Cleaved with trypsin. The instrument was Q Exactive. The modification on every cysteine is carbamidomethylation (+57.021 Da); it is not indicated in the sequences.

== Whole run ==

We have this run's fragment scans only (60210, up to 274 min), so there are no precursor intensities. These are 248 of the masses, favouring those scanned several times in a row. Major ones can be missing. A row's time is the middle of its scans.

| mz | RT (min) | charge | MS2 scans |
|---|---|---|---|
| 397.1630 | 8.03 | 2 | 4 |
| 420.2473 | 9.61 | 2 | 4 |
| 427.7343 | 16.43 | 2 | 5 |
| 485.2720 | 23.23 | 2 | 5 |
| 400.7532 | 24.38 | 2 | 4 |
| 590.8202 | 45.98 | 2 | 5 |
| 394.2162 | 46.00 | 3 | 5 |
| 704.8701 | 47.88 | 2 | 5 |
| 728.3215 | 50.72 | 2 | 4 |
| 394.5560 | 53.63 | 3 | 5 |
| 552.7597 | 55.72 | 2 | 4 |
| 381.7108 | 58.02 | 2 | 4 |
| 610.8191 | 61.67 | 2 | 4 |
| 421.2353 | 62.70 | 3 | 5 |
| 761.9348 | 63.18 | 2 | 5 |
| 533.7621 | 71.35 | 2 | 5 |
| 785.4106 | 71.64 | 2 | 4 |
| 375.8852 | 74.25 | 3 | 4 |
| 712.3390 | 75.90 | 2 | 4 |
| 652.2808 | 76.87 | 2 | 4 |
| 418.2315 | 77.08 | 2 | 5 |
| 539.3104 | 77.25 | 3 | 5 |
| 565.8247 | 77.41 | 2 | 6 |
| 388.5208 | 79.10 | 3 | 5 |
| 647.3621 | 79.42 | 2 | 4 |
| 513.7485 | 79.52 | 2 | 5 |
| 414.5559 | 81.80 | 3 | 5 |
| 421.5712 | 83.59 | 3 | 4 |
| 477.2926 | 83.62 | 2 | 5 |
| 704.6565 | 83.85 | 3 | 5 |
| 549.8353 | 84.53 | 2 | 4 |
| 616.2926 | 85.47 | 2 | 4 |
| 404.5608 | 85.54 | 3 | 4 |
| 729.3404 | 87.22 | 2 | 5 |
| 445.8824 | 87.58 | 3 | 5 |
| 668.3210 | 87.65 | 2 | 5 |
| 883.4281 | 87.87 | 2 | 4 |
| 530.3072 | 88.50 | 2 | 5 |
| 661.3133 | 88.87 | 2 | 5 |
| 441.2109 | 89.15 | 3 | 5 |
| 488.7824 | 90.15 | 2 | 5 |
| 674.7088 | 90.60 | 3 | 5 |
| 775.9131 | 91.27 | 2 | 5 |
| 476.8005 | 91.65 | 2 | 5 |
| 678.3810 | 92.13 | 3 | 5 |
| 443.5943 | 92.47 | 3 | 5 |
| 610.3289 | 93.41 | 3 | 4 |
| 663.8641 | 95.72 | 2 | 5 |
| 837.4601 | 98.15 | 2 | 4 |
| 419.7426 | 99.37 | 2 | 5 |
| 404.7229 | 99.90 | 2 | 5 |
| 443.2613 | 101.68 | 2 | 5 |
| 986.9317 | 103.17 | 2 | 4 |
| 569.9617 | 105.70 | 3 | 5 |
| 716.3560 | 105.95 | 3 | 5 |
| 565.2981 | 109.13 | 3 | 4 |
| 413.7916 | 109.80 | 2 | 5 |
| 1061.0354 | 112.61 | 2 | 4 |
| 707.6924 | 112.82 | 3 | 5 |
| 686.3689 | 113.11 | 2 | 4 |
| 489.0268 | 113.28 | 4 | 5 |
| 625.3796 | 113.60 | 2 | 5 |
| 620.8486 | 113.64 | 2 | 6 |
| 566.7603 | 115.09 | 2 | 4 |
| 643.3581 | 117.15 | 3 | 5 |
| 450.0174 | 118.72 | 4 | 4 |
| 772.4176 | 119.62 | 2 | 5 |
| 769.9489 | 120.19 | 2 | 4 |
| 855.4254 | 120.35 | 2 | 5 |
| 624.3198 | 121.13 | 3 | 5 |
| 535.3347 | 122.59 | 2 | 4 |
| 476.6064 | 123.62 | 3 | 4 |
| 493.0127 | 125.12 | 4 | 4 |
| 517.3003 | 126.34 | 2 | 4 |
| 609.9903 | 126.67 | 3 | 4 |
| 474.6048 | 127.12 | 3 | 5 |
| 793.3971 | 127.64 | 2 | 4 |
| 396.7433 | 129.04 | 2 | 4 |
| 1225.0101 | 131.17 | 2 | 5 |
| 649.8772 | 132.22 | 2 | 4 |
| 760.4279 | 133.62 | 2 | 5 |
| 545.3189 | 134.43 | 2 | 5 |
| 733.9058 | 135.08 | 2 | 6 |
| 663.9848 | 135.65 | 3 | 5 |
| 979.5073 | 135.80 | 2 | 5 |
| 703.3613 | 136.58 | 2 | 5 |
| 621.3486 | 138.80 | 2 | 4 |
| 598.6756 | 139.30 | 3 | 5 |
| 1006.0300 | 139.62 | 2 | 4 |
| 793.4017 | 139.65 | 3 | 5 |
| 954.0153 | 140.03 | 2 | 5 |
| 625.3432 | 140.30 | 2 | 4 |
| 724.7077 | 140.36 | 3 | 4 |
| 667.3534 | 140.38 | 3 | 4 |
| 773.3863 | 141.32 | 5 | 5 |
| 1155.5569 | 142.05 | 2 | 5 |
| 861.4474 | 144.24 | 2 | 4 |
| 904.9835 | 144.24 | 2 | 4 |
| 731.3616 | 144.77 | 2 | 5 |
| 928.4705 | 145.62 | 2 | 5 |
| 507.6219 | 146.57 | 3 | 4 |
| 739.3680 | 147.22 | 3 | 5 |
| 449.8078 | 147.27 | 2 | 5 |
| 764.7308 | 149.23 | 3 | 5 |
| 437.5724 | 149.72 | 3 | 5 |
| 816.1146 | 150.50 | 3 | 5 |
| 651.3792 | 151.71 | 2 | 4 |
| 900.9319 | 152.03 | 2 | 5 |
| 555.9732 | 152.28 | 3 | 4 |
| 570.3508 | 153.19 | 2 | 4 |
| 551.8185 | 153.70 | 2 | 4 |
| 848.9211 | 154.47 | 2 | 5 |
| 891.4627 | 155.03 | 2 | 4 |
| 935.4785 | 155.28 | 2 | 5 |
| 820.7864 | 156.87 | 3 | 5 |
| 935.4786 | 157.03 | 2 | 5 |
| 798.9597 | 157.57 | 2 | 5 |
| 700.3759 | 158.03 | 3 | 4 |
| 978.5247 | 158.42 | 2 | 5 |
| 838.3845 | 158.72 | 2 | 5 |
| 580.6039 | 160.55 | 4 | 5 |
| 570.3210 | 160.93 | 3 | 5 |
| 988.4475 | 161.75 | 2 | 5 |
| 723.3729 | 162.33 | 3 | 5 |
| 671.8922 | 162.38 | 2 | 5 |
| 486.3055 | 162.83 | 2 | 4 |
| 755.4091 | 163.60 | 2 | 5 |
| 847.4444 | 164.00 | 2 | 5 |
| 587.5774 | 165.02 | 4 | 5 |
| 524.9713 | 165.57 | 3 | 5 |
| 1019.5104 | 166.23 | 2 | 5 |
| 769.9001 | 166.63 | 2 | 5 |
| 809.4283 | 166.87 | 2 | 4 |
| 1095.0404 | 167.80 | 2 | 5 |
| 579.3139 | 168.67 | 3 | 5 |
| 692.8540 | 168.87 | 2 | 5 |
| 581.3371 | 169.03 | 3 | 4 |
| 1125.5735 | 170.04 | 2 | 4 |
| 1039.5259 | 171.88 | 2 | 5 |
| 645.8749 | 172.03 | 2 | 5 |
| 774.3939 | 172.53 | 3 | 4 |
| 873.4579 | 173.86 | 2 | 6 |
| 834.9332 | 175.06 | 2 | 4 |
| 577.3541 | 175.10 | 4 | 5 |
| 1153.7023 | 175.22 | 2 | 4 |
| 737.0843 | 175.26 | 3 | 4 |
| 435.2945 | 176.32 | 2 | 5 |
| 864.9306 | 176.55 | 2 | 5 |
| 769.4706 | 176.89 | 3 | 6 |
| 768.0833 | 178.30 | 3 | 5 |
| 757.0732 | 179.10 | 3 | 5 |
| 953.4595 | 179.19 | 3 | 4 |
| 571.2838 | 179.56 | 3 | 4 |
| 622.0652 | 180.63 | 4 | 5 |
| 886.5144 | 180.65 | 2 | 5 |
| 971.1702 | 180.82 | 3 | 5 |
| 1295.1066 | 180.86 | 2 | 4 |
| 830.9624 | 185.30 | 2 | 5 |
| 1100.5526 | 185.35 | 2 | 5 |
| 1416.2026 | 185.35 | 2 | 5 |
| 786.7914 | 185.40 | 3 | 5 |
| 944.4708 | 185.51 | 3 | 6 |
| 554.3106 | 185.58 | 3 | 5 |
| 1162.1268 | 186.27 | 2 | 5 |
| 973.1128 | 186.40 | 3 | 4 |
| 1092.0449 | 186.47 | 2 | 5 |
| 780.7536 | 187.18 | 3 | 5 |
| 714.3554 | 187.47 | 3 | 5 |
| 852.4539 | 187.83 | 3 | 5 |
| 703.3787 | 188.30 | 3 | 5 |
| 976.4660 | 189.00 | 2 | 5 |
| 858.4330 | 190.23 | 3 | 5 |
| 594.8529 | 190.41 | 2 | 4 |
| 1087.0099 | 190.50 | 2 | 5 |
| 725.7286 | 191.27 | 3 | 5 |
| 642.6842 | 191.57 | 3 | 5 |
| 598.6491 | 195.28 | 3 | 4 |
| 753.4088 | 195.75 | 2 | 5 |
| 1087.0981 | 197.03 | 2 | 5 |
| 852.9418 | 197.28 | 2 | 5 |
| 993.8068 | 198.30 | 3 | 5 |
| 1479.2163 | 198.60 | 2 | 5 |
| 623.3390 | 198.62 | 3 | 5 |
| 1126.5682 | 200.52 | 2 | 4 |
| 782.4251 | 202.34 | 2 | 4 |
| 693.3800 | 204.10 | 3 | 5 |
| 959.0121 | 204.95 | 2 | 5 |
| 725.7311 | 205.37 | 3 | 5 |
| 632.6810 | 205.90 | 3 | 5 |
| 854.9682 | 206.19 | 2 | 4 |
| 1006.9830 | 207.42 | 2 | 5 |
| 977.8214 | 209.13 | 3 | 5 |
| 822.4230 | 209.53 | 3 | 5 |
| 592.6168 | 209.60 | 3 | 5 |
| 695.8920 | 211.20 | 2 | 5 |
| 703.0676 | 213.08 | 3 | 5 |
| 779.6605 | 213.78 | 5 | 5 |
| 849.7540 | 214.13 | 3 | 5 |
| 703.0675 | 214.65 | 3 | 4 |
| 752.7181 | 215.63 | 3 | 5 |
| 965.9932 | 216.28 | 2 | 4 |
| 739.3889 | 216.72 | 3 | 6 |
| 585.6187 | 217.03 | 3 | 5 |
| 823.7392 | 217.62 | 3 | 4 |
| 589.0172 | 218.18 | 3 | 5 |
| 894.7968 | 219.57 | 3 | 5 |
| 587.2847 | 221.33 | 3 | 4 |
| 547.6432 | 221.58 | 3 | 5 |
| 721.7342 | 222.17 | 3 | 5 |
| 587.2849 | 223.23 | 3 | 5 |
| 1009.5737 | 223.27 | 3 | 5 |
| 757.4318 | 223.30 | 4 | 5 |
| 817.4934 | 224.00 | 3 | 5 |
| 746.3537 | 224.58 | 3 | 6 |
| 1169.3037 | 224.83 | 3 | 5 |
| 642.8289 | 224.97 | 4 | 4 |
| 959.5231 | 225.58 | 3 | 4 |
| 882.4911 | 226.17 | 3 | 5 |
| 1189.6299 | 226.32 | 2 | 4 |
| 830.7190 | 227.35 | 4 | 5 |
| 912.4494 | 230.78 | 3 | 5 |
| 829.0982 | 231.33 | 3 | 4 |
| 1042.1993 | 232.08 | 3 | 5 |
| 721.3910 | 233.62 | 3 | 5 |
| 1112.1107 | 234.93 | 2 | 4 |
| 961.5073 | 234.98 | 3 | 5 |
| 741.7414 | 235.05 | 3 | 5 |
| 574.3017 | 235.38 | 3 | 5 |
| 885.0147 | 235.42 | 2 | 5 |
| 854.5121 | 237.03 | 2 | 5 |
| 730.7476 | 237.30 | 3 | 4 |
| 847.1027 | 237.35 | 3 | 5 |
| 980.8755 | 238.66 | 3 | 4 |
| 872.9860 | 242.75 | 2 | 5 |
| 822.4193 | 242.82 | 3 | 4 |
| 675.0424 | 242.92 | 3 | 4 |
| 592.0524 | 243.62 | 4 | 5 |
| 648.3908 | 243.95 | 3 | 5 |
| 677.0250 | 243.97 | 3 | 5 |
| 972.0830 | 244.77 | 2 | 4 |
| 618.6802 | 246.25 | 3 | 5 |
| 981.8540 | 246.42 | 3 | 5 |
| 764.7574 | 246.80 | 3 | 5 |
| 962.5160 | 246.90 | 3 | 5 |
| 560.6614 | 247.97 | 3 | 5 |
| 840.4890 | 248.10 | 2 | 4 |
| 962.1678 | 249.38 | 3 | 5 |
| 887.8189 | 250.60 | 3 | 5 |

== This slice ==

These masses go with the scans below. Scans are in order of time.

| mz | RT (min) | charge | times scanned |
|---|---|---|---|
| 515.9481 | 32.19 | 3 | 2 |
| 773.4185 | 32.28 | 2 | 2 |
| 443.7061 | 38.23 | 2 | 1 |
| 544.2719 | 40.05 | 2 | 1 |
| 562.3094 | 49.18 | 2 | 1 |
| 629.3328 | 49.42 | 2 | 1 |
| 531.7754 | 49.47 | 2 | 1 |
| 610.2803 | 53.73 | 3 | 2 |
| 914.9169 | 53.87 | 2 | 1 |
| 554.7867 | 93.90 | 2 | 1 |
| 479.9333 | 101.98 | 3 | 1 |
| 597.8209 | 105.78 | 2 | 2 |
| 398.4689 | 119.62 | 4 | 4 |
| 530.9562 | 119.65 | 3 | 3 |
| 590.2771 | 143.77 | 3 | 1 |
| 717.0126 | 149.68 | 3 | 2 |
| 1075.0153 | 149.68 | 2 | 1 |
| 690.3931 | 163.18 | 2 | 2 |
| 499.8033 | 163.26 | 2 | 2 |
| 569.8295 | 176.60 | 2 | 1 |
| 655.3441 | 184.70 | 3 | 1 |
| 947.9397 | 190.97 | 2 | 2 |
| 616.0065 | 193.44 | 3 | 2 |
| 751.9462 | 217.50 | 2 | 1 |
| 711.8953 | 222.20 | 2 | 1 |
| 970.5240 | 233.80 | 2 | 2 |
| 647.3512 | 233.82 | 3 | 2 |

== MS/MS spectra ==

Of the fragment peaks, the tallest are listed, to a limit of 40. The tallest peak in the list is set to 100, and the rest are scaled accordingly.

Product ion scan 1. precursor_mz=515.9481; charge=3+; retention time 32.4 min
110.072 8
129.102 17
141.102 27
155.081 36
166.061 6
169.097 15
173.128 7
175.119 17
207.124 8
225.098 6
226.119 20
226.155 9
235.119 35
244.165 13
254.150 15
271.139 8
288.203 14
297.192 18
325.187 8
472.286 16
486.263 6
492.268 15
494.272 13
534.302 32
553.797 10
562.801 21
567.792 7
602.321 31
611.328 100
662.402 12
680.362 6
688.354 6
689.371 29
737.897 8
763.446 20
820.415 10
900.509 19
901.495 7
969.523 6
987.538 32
Ranked matches:
  APGVPHSHTKPYVR, probability 0.99
Identified fragments: {"110.072": "H immonium", "141.102": "a2", "155.081": "int(PG)", "169.097": "b2", "175.119": "y1", "207.124": "int(PH-CO)", "225.098": "int(HS)", "226.119": "b3", "226.155": "int(KP)", "235.119": "int(PH)", "254.150": "int(PGV)", "297.192": "a4", "325.187": "b4", "492.268": "y13+++", "494.272": "y8++", "534.302": "y4", "553.797": "y9-H2O++", "562.801": "y9++", "602.321": "y10-H2O++", "611.328": "y10++", "662.402": "y5", "680.362": "y12-H2O++", "688.354": "int(PHSHTK)", "689.371": "y12++", "737.897": "y13++", "763.446": "y6", "900.509": "y7", "969.523": "y8-H2O", "987.538": "y8"}

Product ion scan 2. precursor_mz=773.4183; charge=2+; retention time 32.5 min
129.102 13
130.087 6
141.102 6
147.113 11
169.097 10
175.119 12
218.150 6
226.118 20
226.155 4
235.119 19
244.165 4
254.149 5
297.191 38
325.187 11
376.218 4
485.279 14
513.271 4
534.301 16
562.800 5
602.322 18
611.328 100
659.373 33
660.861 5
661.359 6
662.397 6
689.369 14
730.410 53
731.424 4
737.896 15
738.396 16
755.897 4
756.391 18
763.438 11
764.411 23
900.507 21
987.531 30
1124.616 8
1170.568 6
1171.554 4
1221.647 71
The same neutral mass as scan 1, at another charge and at about the same time. Recurring here: scan 1's y5, y6, y7, y8, y9++, y10++, y12++ and y13++.
Ranked matches:
  APGVPHSHTKPYVR, probability 0.99
Identified fragments: {"141.102": "a2", "169.097": "b2", "175.119": "y1", "226.118": "b3", "226.155": "int(KP)", "235.119": "int(PH)", "254.149": "int(PGV)", "297.191": "a4", "325.187": "b4", "534.301": "y4", "562.800": "y9++", "602.322": "y10-H2O++", "611.328": "y10++", "660.861": "y11++", "661.359": "y11++ iso1", "662.397": "y5", "689.369": "y12++", "737.896": "y13++", "738.396": "y13++ iso1", "763.438": "y6", "764.411": "prec-H2O++", "900.507": "y7", "987.531": "y8", "1221.647": "y10"}

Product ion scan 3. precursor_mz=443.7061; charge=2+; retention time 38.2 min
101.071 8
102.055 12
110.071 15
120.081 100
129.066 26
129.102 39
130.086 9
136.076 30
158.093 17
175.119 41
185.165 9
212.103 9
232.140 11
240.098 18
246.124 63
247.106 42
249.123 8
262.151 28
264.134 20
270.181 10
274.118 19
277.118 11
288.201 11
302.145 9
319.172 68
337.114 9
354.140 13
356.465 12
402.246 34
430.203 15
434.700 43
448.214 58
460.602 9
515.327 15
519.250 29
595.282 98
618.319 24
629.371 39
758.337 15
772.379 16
Ranked matches:
  QYFESGR, probability 0.99
Identified fragments: {"101.071": "a1", "102.055": "E immonium", "120.081": "F immonium", "136.076": "Y immonium", "158.093": "y1-NH3", "175.119": "y1", "232.140": "y2", "249.123": "int(FE-CO)", "264.134": "a2", "274.118": "b2-H2O", "277.118": "int(FE)", "302.145": "y3-NH3", "319.172": "y3", "430.203": "y4-H2O", "434.700": "prec-H2O++", "448.214": "y4", "595.282": "y5"}

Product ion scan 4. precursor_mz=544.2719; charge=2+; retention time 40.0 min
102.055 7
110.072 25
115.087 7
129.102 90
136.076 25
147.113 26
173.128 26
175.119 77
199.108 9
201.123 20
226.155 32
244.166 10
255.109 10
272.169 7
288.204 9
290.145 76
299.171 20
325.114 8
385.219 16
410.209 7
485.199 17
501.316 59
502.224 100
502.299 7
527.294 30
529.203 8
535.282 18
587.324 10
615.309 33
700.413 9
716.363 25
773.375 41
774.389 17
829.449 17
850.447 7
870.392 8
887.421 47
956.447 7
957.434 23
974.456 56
Ranked matches:
  ISNGTLPDDR, probability 0.99
Identified fragments: {"173.128": "a2", "175.119": "y1", "201.123": "b2", "290.145": "y2", "485.199": "y4-NH3", "502.224": "y4", "615.309": "y5", "716.363": "y6", "773.375": "y7", "870.392": "y8-NH3", "887.421": "y8", "956.447": "y9-H2O", "957.434": "y9-NH3", "974.456": "y9"}

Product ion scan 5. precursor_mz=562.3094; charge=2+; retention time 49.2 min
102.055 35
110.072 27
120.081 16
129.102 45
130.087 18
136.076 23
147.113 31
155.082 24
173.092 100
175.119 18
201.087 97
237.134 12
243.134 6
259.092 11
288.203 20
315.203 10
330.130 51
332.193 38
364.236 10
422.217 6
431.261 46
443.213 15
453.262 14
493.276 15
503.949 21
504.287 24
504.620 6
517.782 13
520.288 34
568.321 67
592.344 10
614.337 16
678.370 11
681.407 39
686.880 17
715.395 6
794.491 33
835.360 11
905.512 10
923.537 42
Ranked matches:
  AEELIHVGQK, probability 0.99
Identified fragments: {"102.055": "E immonium", "110.072": "H immonium", "129.102": "y1-H2O", "130.087": "y1-NH3", "147.113": "y1", "173.092": "a2", "201.087": "b2", "237.134": "int(HV)", "243.134": "int(EL)", "259.092": "int(EE)", "330.130": "b3", "332.193": "y3", "364.236": "int(LIH)", "422.217": "int(HVGQ)", "431.261": "y4", "443.213": "b4", "453.262": "y8-H2O++", "493.276": "int(ELIH)", "517.782": "y9-H2O++", "568.321": "y5", "681.407": "y6", "794.491": "y7", "905.512": "y8-H2O", "923.537": "y8"}

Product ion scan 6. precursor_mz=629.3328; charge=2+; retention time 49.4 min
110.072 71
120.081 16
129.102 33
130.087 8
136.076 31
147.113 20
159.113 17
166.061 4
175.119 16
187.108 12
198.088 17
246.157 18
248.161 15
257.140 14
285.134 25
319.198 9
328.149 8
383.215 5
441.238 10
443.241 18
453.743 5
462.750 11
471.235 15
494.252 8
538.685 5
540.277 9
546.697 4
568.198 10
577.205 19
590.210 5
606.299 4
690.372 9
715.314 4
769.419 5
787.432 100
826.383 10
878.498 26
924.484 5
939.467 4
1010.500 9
Ranked matches:
  SVFHPGSNLATK, probability 0.99
Identified fragments: {"110.072": "H immonium", "120.081": "F immonium", "129.102": "y1-H2O", "130.087": "y1-NH3", "147.113": "y1", "159.113": "a2", "187.108": "b2", "248.161": "y2", "257.140": "int(FH-CO)", "285.134": "int(FH)", "319.198": "y3", "443.241": "a4", "453.743": "y9-H2O++", "462.750": "y9++", "471.235": "b4", "540.277": "int(PGSNLA)", "690.372": "y7", "769.419": "y8-H2O", "787.432": "y8", "826.383": "b8", "924.484": "y9", "939.467": "b9", "1010.500": "b10"}

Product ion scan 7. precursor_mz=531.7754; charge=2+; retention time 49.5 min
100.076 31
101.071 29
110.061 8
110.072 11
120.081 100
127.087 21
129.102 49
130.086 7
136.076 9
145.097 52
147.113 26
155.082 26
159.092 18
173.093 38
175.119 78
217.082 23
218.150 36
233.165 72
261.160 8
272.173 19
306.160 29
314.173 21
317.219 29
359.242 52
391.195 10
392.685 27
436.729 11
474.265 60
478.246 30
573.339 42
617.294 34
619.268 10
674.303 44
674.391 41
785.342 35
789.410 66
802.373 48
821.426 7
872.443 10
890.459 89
Ranked matches:
  ATTDTVDALR, probability 0.99
Identified fragments: {"145.097": "a2", "155.082": "b2-H2O", "173.093": "b2", "175.119": "y1", "217.082": "int(TD)", "359.242": "y3", "436.729": "y8-H2O++", "474.265": "y4", "573.339": "y5", "674.391": "y6", "789.410": "y7", "872.443": "y8-H2O", "890.459": "y8"}

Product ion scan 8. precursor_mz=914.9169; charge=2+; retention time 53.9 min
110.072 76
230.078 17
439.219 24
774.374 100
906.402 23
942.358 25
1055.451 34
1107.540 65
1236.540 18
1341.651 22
Ranked matches:
  DNGSNPHGYLPTHYEK, probability 0.90
Identified fragments: {"110.072": "H immonium", "230.078": "b2", "439.219": "y3", "774.374": "y6", "906.402": "prec-NH3++", "942.358": "b9", "1055.451": "b10", "1107.540": "y9", "1341.651": "y11"}

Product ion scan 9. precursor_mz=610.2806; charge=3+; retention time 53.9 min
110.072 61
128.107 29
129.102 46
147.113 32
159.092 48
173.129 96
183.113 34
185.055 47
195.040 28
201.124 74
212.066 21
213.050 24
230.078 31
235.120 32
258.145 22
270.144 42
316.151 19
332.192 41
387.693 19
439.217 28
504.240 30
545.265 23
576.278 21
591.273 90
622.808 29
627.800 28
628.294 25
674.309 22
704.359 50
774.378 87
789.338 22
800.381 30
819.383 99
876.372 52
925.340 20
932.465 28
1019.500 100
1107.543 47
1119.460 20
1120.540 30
The same neutral mass as scan 8, at another charge and at about the same time. Recurring here: scan 8's b2, y3, y6 and y9.
Ranked matches:
  DNGSNPHGYLPTHYEK, probability 0.90
Identified fragments: {"110.072": "H immonium", "129.102": "y1-H2O", "147.113": "y1", "212.066": "b2-H2O", "213.050": "b2-NH3", "230.078": "b2", "258.145": "y2-H2O", "387.693": "y6++", "439.217": "y3", "576.278": "y4", "622.808": "y10++", "774.378": "y6", "800.381": "y14++", "925.340": "b9-NH3", "1107.543": "y9"}

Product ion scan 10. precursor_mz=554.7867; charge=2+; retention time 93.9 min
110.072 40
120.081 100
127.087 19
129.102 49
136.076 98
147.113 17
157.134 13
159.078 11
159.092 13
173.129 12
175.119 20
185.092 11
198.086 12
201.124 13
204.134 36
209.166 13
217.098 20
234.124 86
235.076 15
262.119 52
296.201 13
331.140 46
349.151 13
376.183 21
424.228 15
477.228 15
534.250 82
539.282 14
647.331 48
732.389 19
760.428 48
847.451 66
Ranked matches:
  NFSLLGTGDGK, probability 0.99
Identified fragments: {"120.081": "F immonium", "129.102": "y1-H2O", "147.113": "y1", "159.078": "int(GT)", "173.129": "int(SL-CO)", "201.124": "int(SL)", "204.134": "y2", "234.124": "a2", "262.119": "b2", "331.140": "b3-H2O", "349.151": "b3", "376.183": "y4", "424.228": "y9++", "477.228": "y5", "534.250": "y6", "647.331": "y7", "760.428": "y8", "847.451": "y9"}

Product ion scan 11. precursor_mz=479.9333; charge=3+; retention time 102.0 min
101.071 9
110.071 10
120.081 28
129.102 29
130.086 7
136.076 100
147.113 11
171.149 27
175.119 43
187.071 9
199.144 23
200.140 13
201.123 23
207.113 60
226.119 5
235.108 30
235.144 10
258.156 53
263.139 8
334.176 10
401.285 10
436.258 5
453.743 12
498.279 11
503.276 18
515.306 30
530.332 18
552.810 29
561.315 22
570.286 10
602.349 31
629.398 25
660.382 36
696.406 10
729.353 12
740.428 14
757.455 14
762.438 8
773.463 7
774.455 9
Ranked matches: none found

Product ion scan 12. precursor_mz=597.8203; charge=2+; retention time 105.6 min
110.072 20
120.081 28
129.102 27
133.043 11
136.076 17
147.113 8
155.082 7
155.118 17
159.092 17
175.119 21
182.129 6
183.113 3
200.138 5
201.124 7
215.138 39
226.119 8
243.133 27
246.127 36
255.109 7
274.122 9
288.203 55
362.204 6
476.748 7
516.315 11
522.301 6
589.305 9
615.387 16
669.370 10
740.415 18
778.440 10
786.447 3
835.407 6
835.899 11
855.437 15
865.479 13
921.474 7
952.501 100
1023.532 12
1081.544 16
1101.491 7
Ranked matches:
  IESSYVIDLR, probability 0.99
Identified fragments: {"136.076": "Y immonium", "175.119": "y1", "215.138": "a2", "243.133": "b2", "288.203": "y2", "516.315": "y4", "589.305": "prec-NH3++", "615.387": "y5", "778.440": "y6", "865.479": "y7", "952.501": "y8", "1081.544": "y9"}

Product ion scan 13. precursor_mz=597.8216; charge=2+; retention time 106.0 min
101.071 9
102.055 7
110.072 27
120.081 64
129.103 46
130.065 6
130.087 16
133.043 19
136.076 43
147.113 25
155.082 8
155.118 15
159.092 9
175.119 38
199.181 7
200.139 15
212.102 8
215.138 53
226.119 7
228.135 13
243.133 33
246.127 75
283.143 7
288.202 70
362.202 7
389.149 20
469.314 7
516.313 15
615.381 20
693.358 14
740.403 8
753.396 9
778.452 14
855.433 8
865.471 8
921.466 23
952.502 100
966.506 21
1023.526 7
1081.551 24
Same precursor as scan 12 and at about the same time. Recurring here: scan 12's y1, y2, y4, y5, y6, y7, y8 and y9.
Ranked matches:
  IESSYVIDLR, probability 0.99
Identified fragments: {"102.055": "E immonium", "136.076": "Y immonium", "175.119": "y1", "215.138": "a2", "243.133": "b2", "288.202": "y2", "516.313": "y4", "615.381": "y5", "778.452": "y6", "865.471": "y7", "952.502": "y8", "1081.551": "y9"}

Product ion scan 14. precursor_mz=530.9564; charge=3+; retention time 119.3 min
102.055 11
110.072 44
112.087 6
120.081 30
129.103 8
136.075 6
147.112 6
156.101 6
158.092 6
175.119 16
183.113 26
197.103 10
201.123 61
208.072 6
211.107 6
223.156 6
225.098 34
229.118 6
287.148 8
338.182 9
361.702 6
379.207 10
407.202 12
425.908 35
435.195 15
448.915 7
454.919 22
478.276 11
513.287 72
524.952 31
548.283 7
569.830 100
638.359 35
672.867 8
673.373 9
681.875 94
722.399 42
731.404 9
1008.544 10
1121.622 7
Ranked matches:
  EVSHIFRPFVGFR, probability 0.99
Identified fragments: {"102.055": "a1", "110.072": "H immonium", "112.087": "R-NH3 immonium", "120.081": "F immonium", "158.092": "y1-NH3", "175.119": "y1", "197.103": "int(SH-CO)", "201.123": "a2", "211.107": "b2-H2O", "225.098": "int(SH)", "229.118": "b2", "338.182": "int(SHI)", "361.702": "y6++", "379.207": "y3", "425.908": "y10+++", "435.195": "b4-H2O", "454.919": "y11+++", "478.276": "y4", "513.287": "y8++", "524.952": "prec-H2O+++", "548.283": "b5-H2O", "569.830": "y9++", "638.359": "y10++", "672.867": "y11-H2O++", "673.373": "y11-H2O++ iso1", "681.875": "y11++", "722.399": "y6", "731.404": "y12++", "1008.544": "y8-NH3", "1121.622": "y9-NH3"}

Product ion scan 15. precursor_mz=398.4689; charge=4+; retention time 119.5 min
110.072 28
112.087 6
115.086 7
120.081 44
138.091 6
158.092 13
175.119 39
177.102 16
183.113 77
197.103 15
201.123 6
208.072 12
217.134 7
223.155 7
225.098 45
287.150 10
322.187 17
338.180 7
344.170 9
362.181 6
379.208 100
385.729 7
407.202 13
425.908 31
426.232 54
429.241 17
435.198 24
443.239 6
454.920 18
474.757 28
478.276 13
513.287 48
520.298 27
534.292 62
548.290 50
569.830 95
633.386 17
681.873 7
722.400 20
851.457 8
The same neutral mass as scan 14, at another charge and at about the same time. Shared peaks include that scan's y3, y4, y6, y8++, y9++, y10+++, y11++ and y11+++.
Ranked matches:
  EVSHIFRPFVGFR, probability 0.99
Identified fragments: {"110.072": "H immonium", "112.087": "R-NH3 immonium", "120.081": "F immonium", "158.092": "y1-NH3", "175.119": "y1", "197.103": "int(SH-CO)", "201.123": "a2", "225.098": "int(SH)", "322.187": "y2", "338.180": "int(SHI)", "362.181": "y3-NH3", "379.208": "y3", "425.908": "y10+++", "426.232": "b7-H2O++", "435.198": "b4-H2O", "454.920": "y11+++", "474.757": "b8-H2O++", "478.276": "y4", "513.287": "y8++", "548.290": "int(PFVGF)", "569.830": "y9++", "681.873": "y11++", "722.400": "y6", "851.457": "b7-H2O"}

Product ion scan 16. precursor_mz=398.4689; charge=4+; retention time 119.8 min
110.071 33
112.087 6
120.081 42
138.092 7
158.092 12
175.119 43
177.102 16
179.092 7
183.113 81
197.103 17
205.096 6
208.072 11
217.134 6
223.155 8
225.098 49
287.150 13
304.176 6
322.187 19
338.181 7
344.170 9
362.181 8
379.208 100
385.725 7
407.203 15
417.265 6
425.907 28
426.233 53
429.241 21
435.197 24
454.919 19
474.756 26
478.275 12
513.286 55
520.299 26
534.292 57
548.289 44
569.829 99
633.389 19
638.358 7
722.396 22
Same precursor as scan 15 and at about the same time. Shared peaks include scan 15's y2, y3, y4, y6, y8++, y9++, y10+++ and y11+++.
Ranked matches:
  EVSHIFRPFVGFR, probability 0.99
Identified fragments: {"110.071": "H immonium", "112.087": "R-NH3 immonium", "120.081": "F immonium", "158.092": "y1-NH3", "175.119": "y1", "177.102": "int(GF-CO)", "197.103": "int(SH-CO)", "205.096": "int(GF)", "225.098": "int(SH)", "304.176": "y2-H2O", "322.187": "y2", "338.181": "int(SHI)", "362.181": "y3-NH3", "379.208": "y3", "425.907": "y10+++", "426.233": "b7-H2O++", "435.197": "b4-H2O", "454.919": "y11+++", "474.756": "b8-H2O++", "478.275": "y4", "513.286": "y8++", "548.289": "int(PFVGF)", "569.829": "y9++", "638.358": "y10++", "722.396": "y6"}

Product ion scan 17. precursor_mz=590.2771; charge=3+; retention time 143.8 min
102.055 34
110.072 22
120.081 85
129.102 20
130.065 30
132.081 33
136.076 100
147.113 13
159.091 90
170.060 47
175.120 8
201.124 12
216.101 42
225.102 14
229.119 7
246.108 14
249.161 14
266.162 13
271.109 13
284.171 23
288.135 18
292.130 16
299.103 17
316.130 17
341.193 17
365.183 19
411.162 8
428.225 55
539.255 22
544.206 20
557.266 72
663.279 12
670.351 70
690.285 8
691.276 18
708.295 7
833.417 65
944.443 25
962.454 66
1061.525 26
Ranked matches:
  WETSGFVEYIESGHK, probability 0.99
Identified fragments: {"102.055": "E immonium", "110.072": "H immonium", "120.081": "F immonium", "129.102": "y1-H2O", "136.076": "Y immonium", "147.113": "y1", "159.091": "W immonium", "201.124": "int(VE-CO)", "229.119": "int(VE)", "246.108": "int(TSG)", "266.162": "y2-H2O", "284.171": "y2", "288.135": "a2", "292.130": "int(SGF)", "316.130": "b2", "341.193": "y3", "411.162": "int(ESGH)", "428.225": "y4", "539.255": "y5-H2O", "557.266": "y5", "670.351": "y6", "690.285": "b6-H2O", "708.295": "b6", "833.417": "y7", "944.443": "y8-H2O", "962.454": "y8", "1061.525": "y9"}

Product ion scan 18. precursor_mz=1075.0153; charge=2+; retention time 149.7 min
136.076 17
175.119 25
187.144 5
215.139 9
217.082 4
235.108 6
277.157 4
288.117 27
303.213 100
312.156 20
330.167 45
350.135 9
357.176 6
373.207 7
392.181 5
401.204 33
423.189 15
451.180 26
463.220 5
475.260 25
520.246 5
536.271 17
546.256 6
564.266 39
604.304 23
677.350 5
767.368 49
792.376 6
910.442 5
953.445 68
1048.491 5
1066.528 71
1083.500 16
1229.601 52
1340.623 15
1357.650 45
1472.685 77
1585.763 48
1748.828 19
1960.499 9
Ranked matches:
  ITDAYLDQYLWYEGDKR, probability 0.99
Identified fragments: {"136.076": "Y immonium", "175.119": "y1", "187.144": "a2", "215.139": "b2", "217.082": "int(TD)", "235.108": "int(AY)", "277.157": "int(YL)", "288.117": "int(TDA)", "303.213": "y2", "312.156": "b3-H2O", "330.167": "b3", "350.135": "int(DAY)", "357.176": "int(LDQ)", "373.207": "a4", "392.181": "int(YLD)", "401.204": "b4", "451.180": "int(TDAY)", "463.220": "int(DAYL)", "475.260": "y4", "536.271": "a5", "546.256": "b5-H2O", "564.266": "b5", "604.304": "y5", "677.350": "b6", "767.368": "y6", "792.376": "b7", "910.442": "y14++", "953.445": "y7", "1066.528": "y8", "1083.500": "b9", "1229.601": "y9", "1340.623": "y10-NH3", "1357.650": "y10", "1472.685": "y11", "1585.763": "y12", "1748.828": "y13"}

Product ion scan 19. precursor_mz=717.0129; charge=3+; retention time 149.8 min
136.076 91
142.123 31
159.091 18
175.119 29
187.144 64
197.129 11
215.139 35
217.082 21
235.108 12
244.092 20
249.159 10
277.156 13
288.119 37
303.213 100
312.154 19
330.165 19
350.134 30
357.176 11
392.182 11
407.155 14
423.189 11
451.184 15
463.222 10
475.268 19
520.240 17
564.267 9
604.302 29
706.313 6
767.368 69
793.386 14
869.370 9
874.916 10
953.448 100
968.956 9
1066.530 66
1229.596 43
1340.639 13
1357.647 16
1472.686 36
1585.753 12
Same neutral mass as scan 18, in a different charge state and at about the same time. The peaks in common include scan 18's y5, y6, y7, y8, y9, y10, y11 and y12.
Ranked matches:
  ITDAYLDQYLWYEGDKR, probability 0.99
Identified fragments: {"136.076": "Y immonium", "159.091": "W immonium", "175.119": "y1", "187.144": "a2", "197.129": "b2-H2O", "215.139": "b2", "217.082": "int(TD)", "235.108": "int(AY)", "244.092": "int(DQ)", "249.159": "int(YL-CO)", "277.156": "int(YL)", "288.119": "int(TDA)", "303.213": "y2", "312.154": "b3-H2O", "330.165": "b3", "350.134": "int(DAY)", "357.176": "int(LDQ)", "392.182": "int(YLD)", "407.155": "int(DQY)", "451.184": "int(TDAY)", "463.222": "int(DAYL)", "520.240": "int(YLDQ)", "564.267": "b5", "604.302": "y5", "767.368": "y6", "793.386": "y12++", "874.916": "y13++", "953.448": "y7", "1066.530": "y8", "1229.596": "y9", "1340.639": "y10-NH3", "1357.647": "y10", "1472.686": "y11", "1585.753": "y12"}

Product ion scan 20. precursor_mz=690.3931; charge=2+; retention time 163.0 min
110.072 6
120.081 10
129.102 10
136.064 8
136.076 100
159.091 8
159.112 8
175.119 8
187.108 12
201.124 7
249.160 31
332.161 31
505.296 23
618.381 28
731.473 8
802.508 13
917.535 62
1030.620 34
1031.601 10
Ranked matches:
  VSYIDAILGTTVK, probability 0.99
Identified fragments: {"129.102": "y1-H2O", "136.076": "Y immonium", "159.112": "a2", "187.108": "b2", "201.124": "int(TV)", "332.161": "b3-H2O", "505.296": "y5", "618.381": "y6", "731.473": "y7", "802.508": "y8", "917.535": "y9", "1030.620": "y10"}

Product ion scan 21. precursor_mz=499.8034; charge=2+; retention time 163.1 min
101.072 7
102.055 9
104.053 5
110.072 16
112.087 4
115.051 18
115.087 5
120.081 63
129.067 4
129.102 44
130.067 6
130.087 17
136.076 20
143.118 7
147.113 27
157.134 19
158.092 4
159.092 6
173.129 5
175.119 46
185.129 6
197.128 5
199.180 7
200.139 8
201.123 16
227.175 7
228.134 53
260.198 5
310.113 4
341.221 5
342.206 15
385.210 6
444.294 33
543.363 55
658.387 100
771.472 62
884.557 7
Ranked matches:
  GGLIGALEIR, probability 0.50
  NLLLEQIR, probability 0.15
  NILELIQR, probability 0.10
Different peptides fit this precursor.
Identified fragments, taking the likeliest candidate: {"101.072": "int(GA-CO)", "102.055": "E immonium", "112.087": "R-NH3 immonium", "115.051": "b2", "129.067": "int(GA)", "157.134": "int(AL-CO)", "158.092": "y1-NH3", "175.119": "y1", "185.129": "int(AL)", "199.180": "int(LI-CO)", "200.139": "a3", "227.175": "int(LI)", "228.134": "b3", "341.221": "b4", "658.387": "y6", "771.472": "y7", "884.557": "y8"}

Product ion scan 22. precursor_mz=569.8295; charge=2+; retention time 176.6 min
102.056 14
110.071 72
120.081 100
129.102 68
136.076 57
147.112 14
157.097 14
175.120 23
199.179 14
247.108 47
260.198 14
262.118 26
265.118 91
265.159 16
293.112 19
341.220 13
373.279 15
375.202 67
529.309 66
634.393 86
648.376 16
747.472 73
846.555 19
Ranked matches:
  EYVIFNLLK, probability 0.99
Identified fragments: {"102.056": "a1", "120.081": "F immonium", "129.102": "y1-H2O", "136.076": "Y immonium", "147.112": "y1", "260.198": "y2", "262.118": "int(FN)", "265.118": "a2", "293.112": "b2", "341.220": "int(NLL)", "373.279": "y3", "375.202": "int(IFN)", "634.393": "y5", "747.472": "y6", "846.555": "y7"}

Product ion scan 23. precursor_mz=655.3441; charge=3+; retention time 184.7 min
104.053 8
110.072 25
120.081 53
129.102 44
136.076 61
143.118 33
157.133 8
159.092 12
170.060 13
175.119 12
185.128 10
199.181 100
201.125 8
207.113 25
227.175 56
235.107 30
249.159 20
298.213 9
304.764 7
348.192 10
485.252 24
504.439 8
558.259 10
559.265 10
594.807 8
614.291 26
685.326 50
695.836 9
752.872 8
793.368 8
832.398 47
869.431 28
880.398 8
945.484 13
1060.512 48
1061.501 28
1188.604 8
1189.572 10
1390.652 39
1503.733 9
Ranked matches:
  LLAYISDKDLFAEFYR, probability 0.99
Identified fragments: {"120.081": "F immonium", "136.076": "Y immonium", "157.133": "int(LA-CO)", "175.119": "y1", "185.128": "int(LA)", "199.181": "a2", "201.125": "int(IS)", "207.113": "int(AY-CO)", "227.175": "b2", "235.107": "int(AY)", "298.213": "b3", "348.192": "int(LAY)", "485.252": "y3", "594.807": "y9++", "614.291": "y4", "685.326": "y5", "695.836": "y11++", "832.398": "y6", "869.431": "y14++", "945.484": "y7", "1060.512": "y8", "1188.604": "y9", "1390.652": "y11", "1503.733": "y12"}

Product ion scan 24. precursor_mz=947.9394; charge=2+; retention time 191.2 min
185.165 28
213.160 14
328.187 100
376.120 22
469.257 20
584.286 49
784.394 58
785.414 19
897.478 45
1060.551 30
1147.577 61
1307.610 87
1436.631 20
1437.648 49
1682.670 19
Ranked matches:
  LVDMECSYLTVDFFR, probability 0.99
Identified fragments: {"185.165": "a2", "213.160": "b2", "328.187": "b3", "376.120": "int(DME)", "469.257": "y3", "584.286": "y4", "784.394": "y6", "897.478": "y7", "1060.551": "y8", "1147.577": "y9", "1307.610": "y10", "1436.631": "y11"}

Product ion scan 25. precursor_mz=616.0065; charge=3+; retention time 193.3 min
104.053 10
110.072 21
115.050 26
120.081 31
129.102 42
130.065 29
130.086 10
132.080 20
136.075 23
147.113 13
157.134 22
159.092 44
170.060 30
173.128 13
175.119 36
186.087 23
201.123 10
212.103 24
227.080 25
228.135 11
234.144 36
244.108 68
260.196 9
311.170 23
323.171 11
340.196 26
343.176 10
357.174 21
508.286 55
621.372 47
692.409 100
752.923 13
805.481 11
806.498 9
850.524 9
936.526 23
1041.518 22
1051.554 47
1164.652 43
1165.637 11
Ranked matches:
  WGVPNKIDMIALSFVR, probability 0.99
Identified fragments: {"104.053": "M immonium", "120.081": "F immonium", "159.092": "W immonium", "173.128": "int(LS-CO)", "175.119": "y1", "201.123": "int(LS)", "212.103": "int(PN)", "244.108": "b2", "311.170": "int(VPN)", "340.196": "int(PNK)", "343.176": "b3", "508.286": "y4", "621.372": "y5", "692.409": "y6", "936.526": "y8", "1041.518": "b9", "1051.554": "y9", "1164.652": "y10"}

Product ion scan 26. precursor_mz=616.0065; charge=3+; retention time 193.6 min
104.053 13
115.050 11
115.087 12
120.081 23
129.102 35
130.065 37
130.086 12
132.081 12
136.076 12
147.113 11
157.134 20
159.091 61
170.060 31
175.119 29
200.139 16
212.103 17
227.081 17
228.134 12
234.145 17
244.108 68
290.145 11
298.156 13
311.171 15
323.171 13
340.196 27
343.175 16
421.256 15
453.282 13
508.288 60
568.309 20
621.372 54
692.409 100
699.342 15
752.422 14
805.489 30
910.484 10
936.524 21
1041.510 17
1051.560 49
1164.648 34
The same precursor as scan 25 and at about the same time. The peaks in common include that scan's b9, y1, y4, y5, y6, y8, y9 and y10.
Ranked matches:
  WGVPNKIDMIALSFVR, probability 0.99
Identified fragments: {"104.053": "M immonium", "120.081": "F immonium", "159.091": "W immonium", "175.119": "y1", "212.103": "int(PN)", "244.108": "b2", "311.171": "int(VPN)", "340.196": "int(PNK)", "343.175": "b3", "421.256": "y3", "453.282": "int(PNKI)", "508.288": "y4", "568.309": "int(PNKID)", "621.372": "y5", "692.409": "y6", "752.422": "y13++", "805.489": "y7", "910.484": "b8", "936.524": "y8", "1041.510": "b9", "1051.560": "y9", "1164.648": "y10"}

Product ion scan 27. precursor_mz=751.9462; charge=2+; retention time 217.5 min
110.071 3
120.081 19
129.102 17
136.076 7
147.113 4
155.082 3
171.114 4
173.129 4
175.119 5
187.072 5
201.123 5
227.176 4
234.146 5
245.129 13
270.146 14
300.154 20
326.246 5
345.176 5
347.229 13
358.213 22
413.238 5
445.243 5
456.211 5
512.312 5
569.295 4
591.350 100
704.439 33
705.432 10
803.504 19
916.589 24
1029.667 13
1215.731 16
Ranked matches:
  SSIGELLVIPFLSK, probability 0.99
Identified fragments: {"120.081": "F immonium", "129.102": "y1-H2O", "147.113": "y1", "171.114": "int(IG)", "173.129": "int(SI-CO)", "187.072": "int(GE)", "201.123": "int(SI)", "227.176": "int(LL)", "234.146": "y2", "245.129": "int(PF)", "270.146": "b3-H2O", "300.154": "int(IGE)", "326.246": "int(LLV)", "345.176": "b4", "347.229": "y3", "358.213": "int(IPF)", "413.238": "int(IGEL)", "445.243": "int(PFLS)", "456.211": "b5-H2O", "569.295": "b6-H2O", "591.350": "y5", "704.439": "y6", "803.504": "y7", "916.589": "y8", "1029.667": "y9", "1215.731": "y11"}

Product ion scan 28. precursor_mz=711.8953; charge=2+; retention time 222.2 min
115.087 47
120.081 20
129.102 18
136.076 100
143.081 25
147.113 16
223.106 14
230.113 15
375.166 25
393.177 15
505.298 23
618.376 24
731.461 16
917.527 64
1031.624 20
Against scan 20, this peptide measures about 43.00 Da heavier. The peaks in common include that scan's y5, y6, y7 and y9. Moved by the same mass: scan 20's b2 to 230.113.
Ranked matches:
  (+43.01)-VSYIDAILGTTVK, probability 0.85
Identified fragments: {"115.087": "a1", "129.102": "y1-H2O", "136.076": "Y immonium", "143.081": "b1", "147.113": "y1", "230.113": "b2", "375.166": "b3-H2O", "393.177": "b3", "505.298": "y5", "618.376": "y6", "731.461": "y7", "917.527": "y9"}

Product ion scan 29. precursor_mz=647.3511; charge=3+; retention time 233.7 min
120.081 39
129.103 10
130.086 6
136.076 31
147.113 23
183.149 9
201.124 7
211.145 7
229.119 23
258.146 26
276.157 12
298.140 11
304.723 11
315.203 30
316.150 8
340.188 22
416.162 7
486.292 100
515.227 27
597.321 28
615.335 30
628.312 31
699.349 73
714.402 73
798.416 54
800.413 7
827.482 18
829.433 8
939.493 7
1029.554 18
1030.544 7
Ranked matches: no reliable match

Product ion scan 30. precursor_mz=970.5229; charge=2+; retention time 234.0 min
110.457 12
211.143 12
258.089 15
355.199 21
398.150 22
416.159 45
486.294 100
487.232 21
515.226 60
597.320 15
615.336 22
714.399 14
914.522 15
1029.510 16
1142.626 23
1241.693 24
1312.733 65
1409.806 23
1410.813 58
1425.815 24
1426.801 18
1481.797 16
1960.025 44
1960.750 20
Ranked matches: unknown

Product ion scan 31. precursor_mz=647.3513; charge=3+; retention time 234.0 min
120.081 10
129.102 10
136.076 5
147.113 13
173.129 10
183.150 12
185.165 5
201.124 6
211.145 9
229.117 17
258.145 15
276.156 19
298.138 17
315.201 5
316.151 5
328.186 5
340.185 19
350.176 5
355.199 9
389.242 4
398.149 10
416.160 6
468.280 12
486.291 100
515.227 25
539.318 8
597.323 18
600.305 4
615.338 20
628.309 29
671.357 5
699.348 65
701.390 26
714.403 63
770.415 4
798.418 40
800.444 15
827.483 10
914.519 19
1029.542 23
Ranked matches: no confident match

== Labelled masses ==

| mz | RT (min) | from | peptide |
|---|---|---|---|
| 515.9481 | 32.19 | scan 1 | APGVPHSHTKPYVR |
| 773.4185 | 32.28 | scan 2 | APGVPHSHTKPYVR |
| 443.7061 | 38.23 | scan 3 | QYFESGR |
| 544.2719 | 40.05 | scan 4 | ISNGTLPDDR |
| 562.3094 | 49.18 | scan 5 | AEELIHVGQK |
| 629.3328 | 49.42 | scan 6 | SVFHPGSNLATK |
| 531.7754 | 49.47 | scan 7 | ATTDTVDALR |
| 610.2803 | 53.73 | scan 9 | DNGSNPHGYLPTHYEK |
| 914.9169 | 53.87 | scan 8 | DNGSNPHGYLPTHYEK |
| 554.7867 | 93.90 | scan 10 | NFSLLGTGDGK |
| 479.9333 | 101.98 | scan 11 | unknown |
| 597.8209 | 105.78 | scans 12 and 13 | IESSYVIDLR |
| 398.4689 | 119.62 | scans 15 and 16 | EVSHIFRPFVGFR |
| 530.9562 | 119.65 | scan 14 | EVSHIFRPFVGFR |
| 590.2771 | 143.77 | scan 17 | WETSGFVEYIESGHK |
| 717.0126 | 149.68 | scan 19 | ITDAYLDQYLWYEGDKR |
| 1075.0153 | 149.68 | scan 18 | ITDAYLDQYLWYEGDKR |
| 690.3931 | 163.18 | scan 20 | VSYIDAILGTTVK |
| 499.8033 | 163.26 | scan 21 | GGLIGALEIR (only a guess) |
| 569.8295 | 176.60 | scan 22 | EYVIFNLLK |
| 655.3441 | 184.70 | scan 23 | LLAYISDKDLFAEFYR |
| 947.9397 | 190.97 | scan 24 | LVDMECSYLTVDFFR |
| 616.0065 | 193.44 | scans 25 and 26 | WGVPNKIDMIALSFVR |
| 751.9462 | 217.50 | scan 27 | SSIGELLVIPFLSK |
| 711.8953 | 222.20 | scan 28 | (+43.01)-VSYIDAILGTTVK |
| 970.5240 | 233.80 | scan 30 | unknown |
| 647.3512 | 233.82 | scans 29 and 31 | unknown |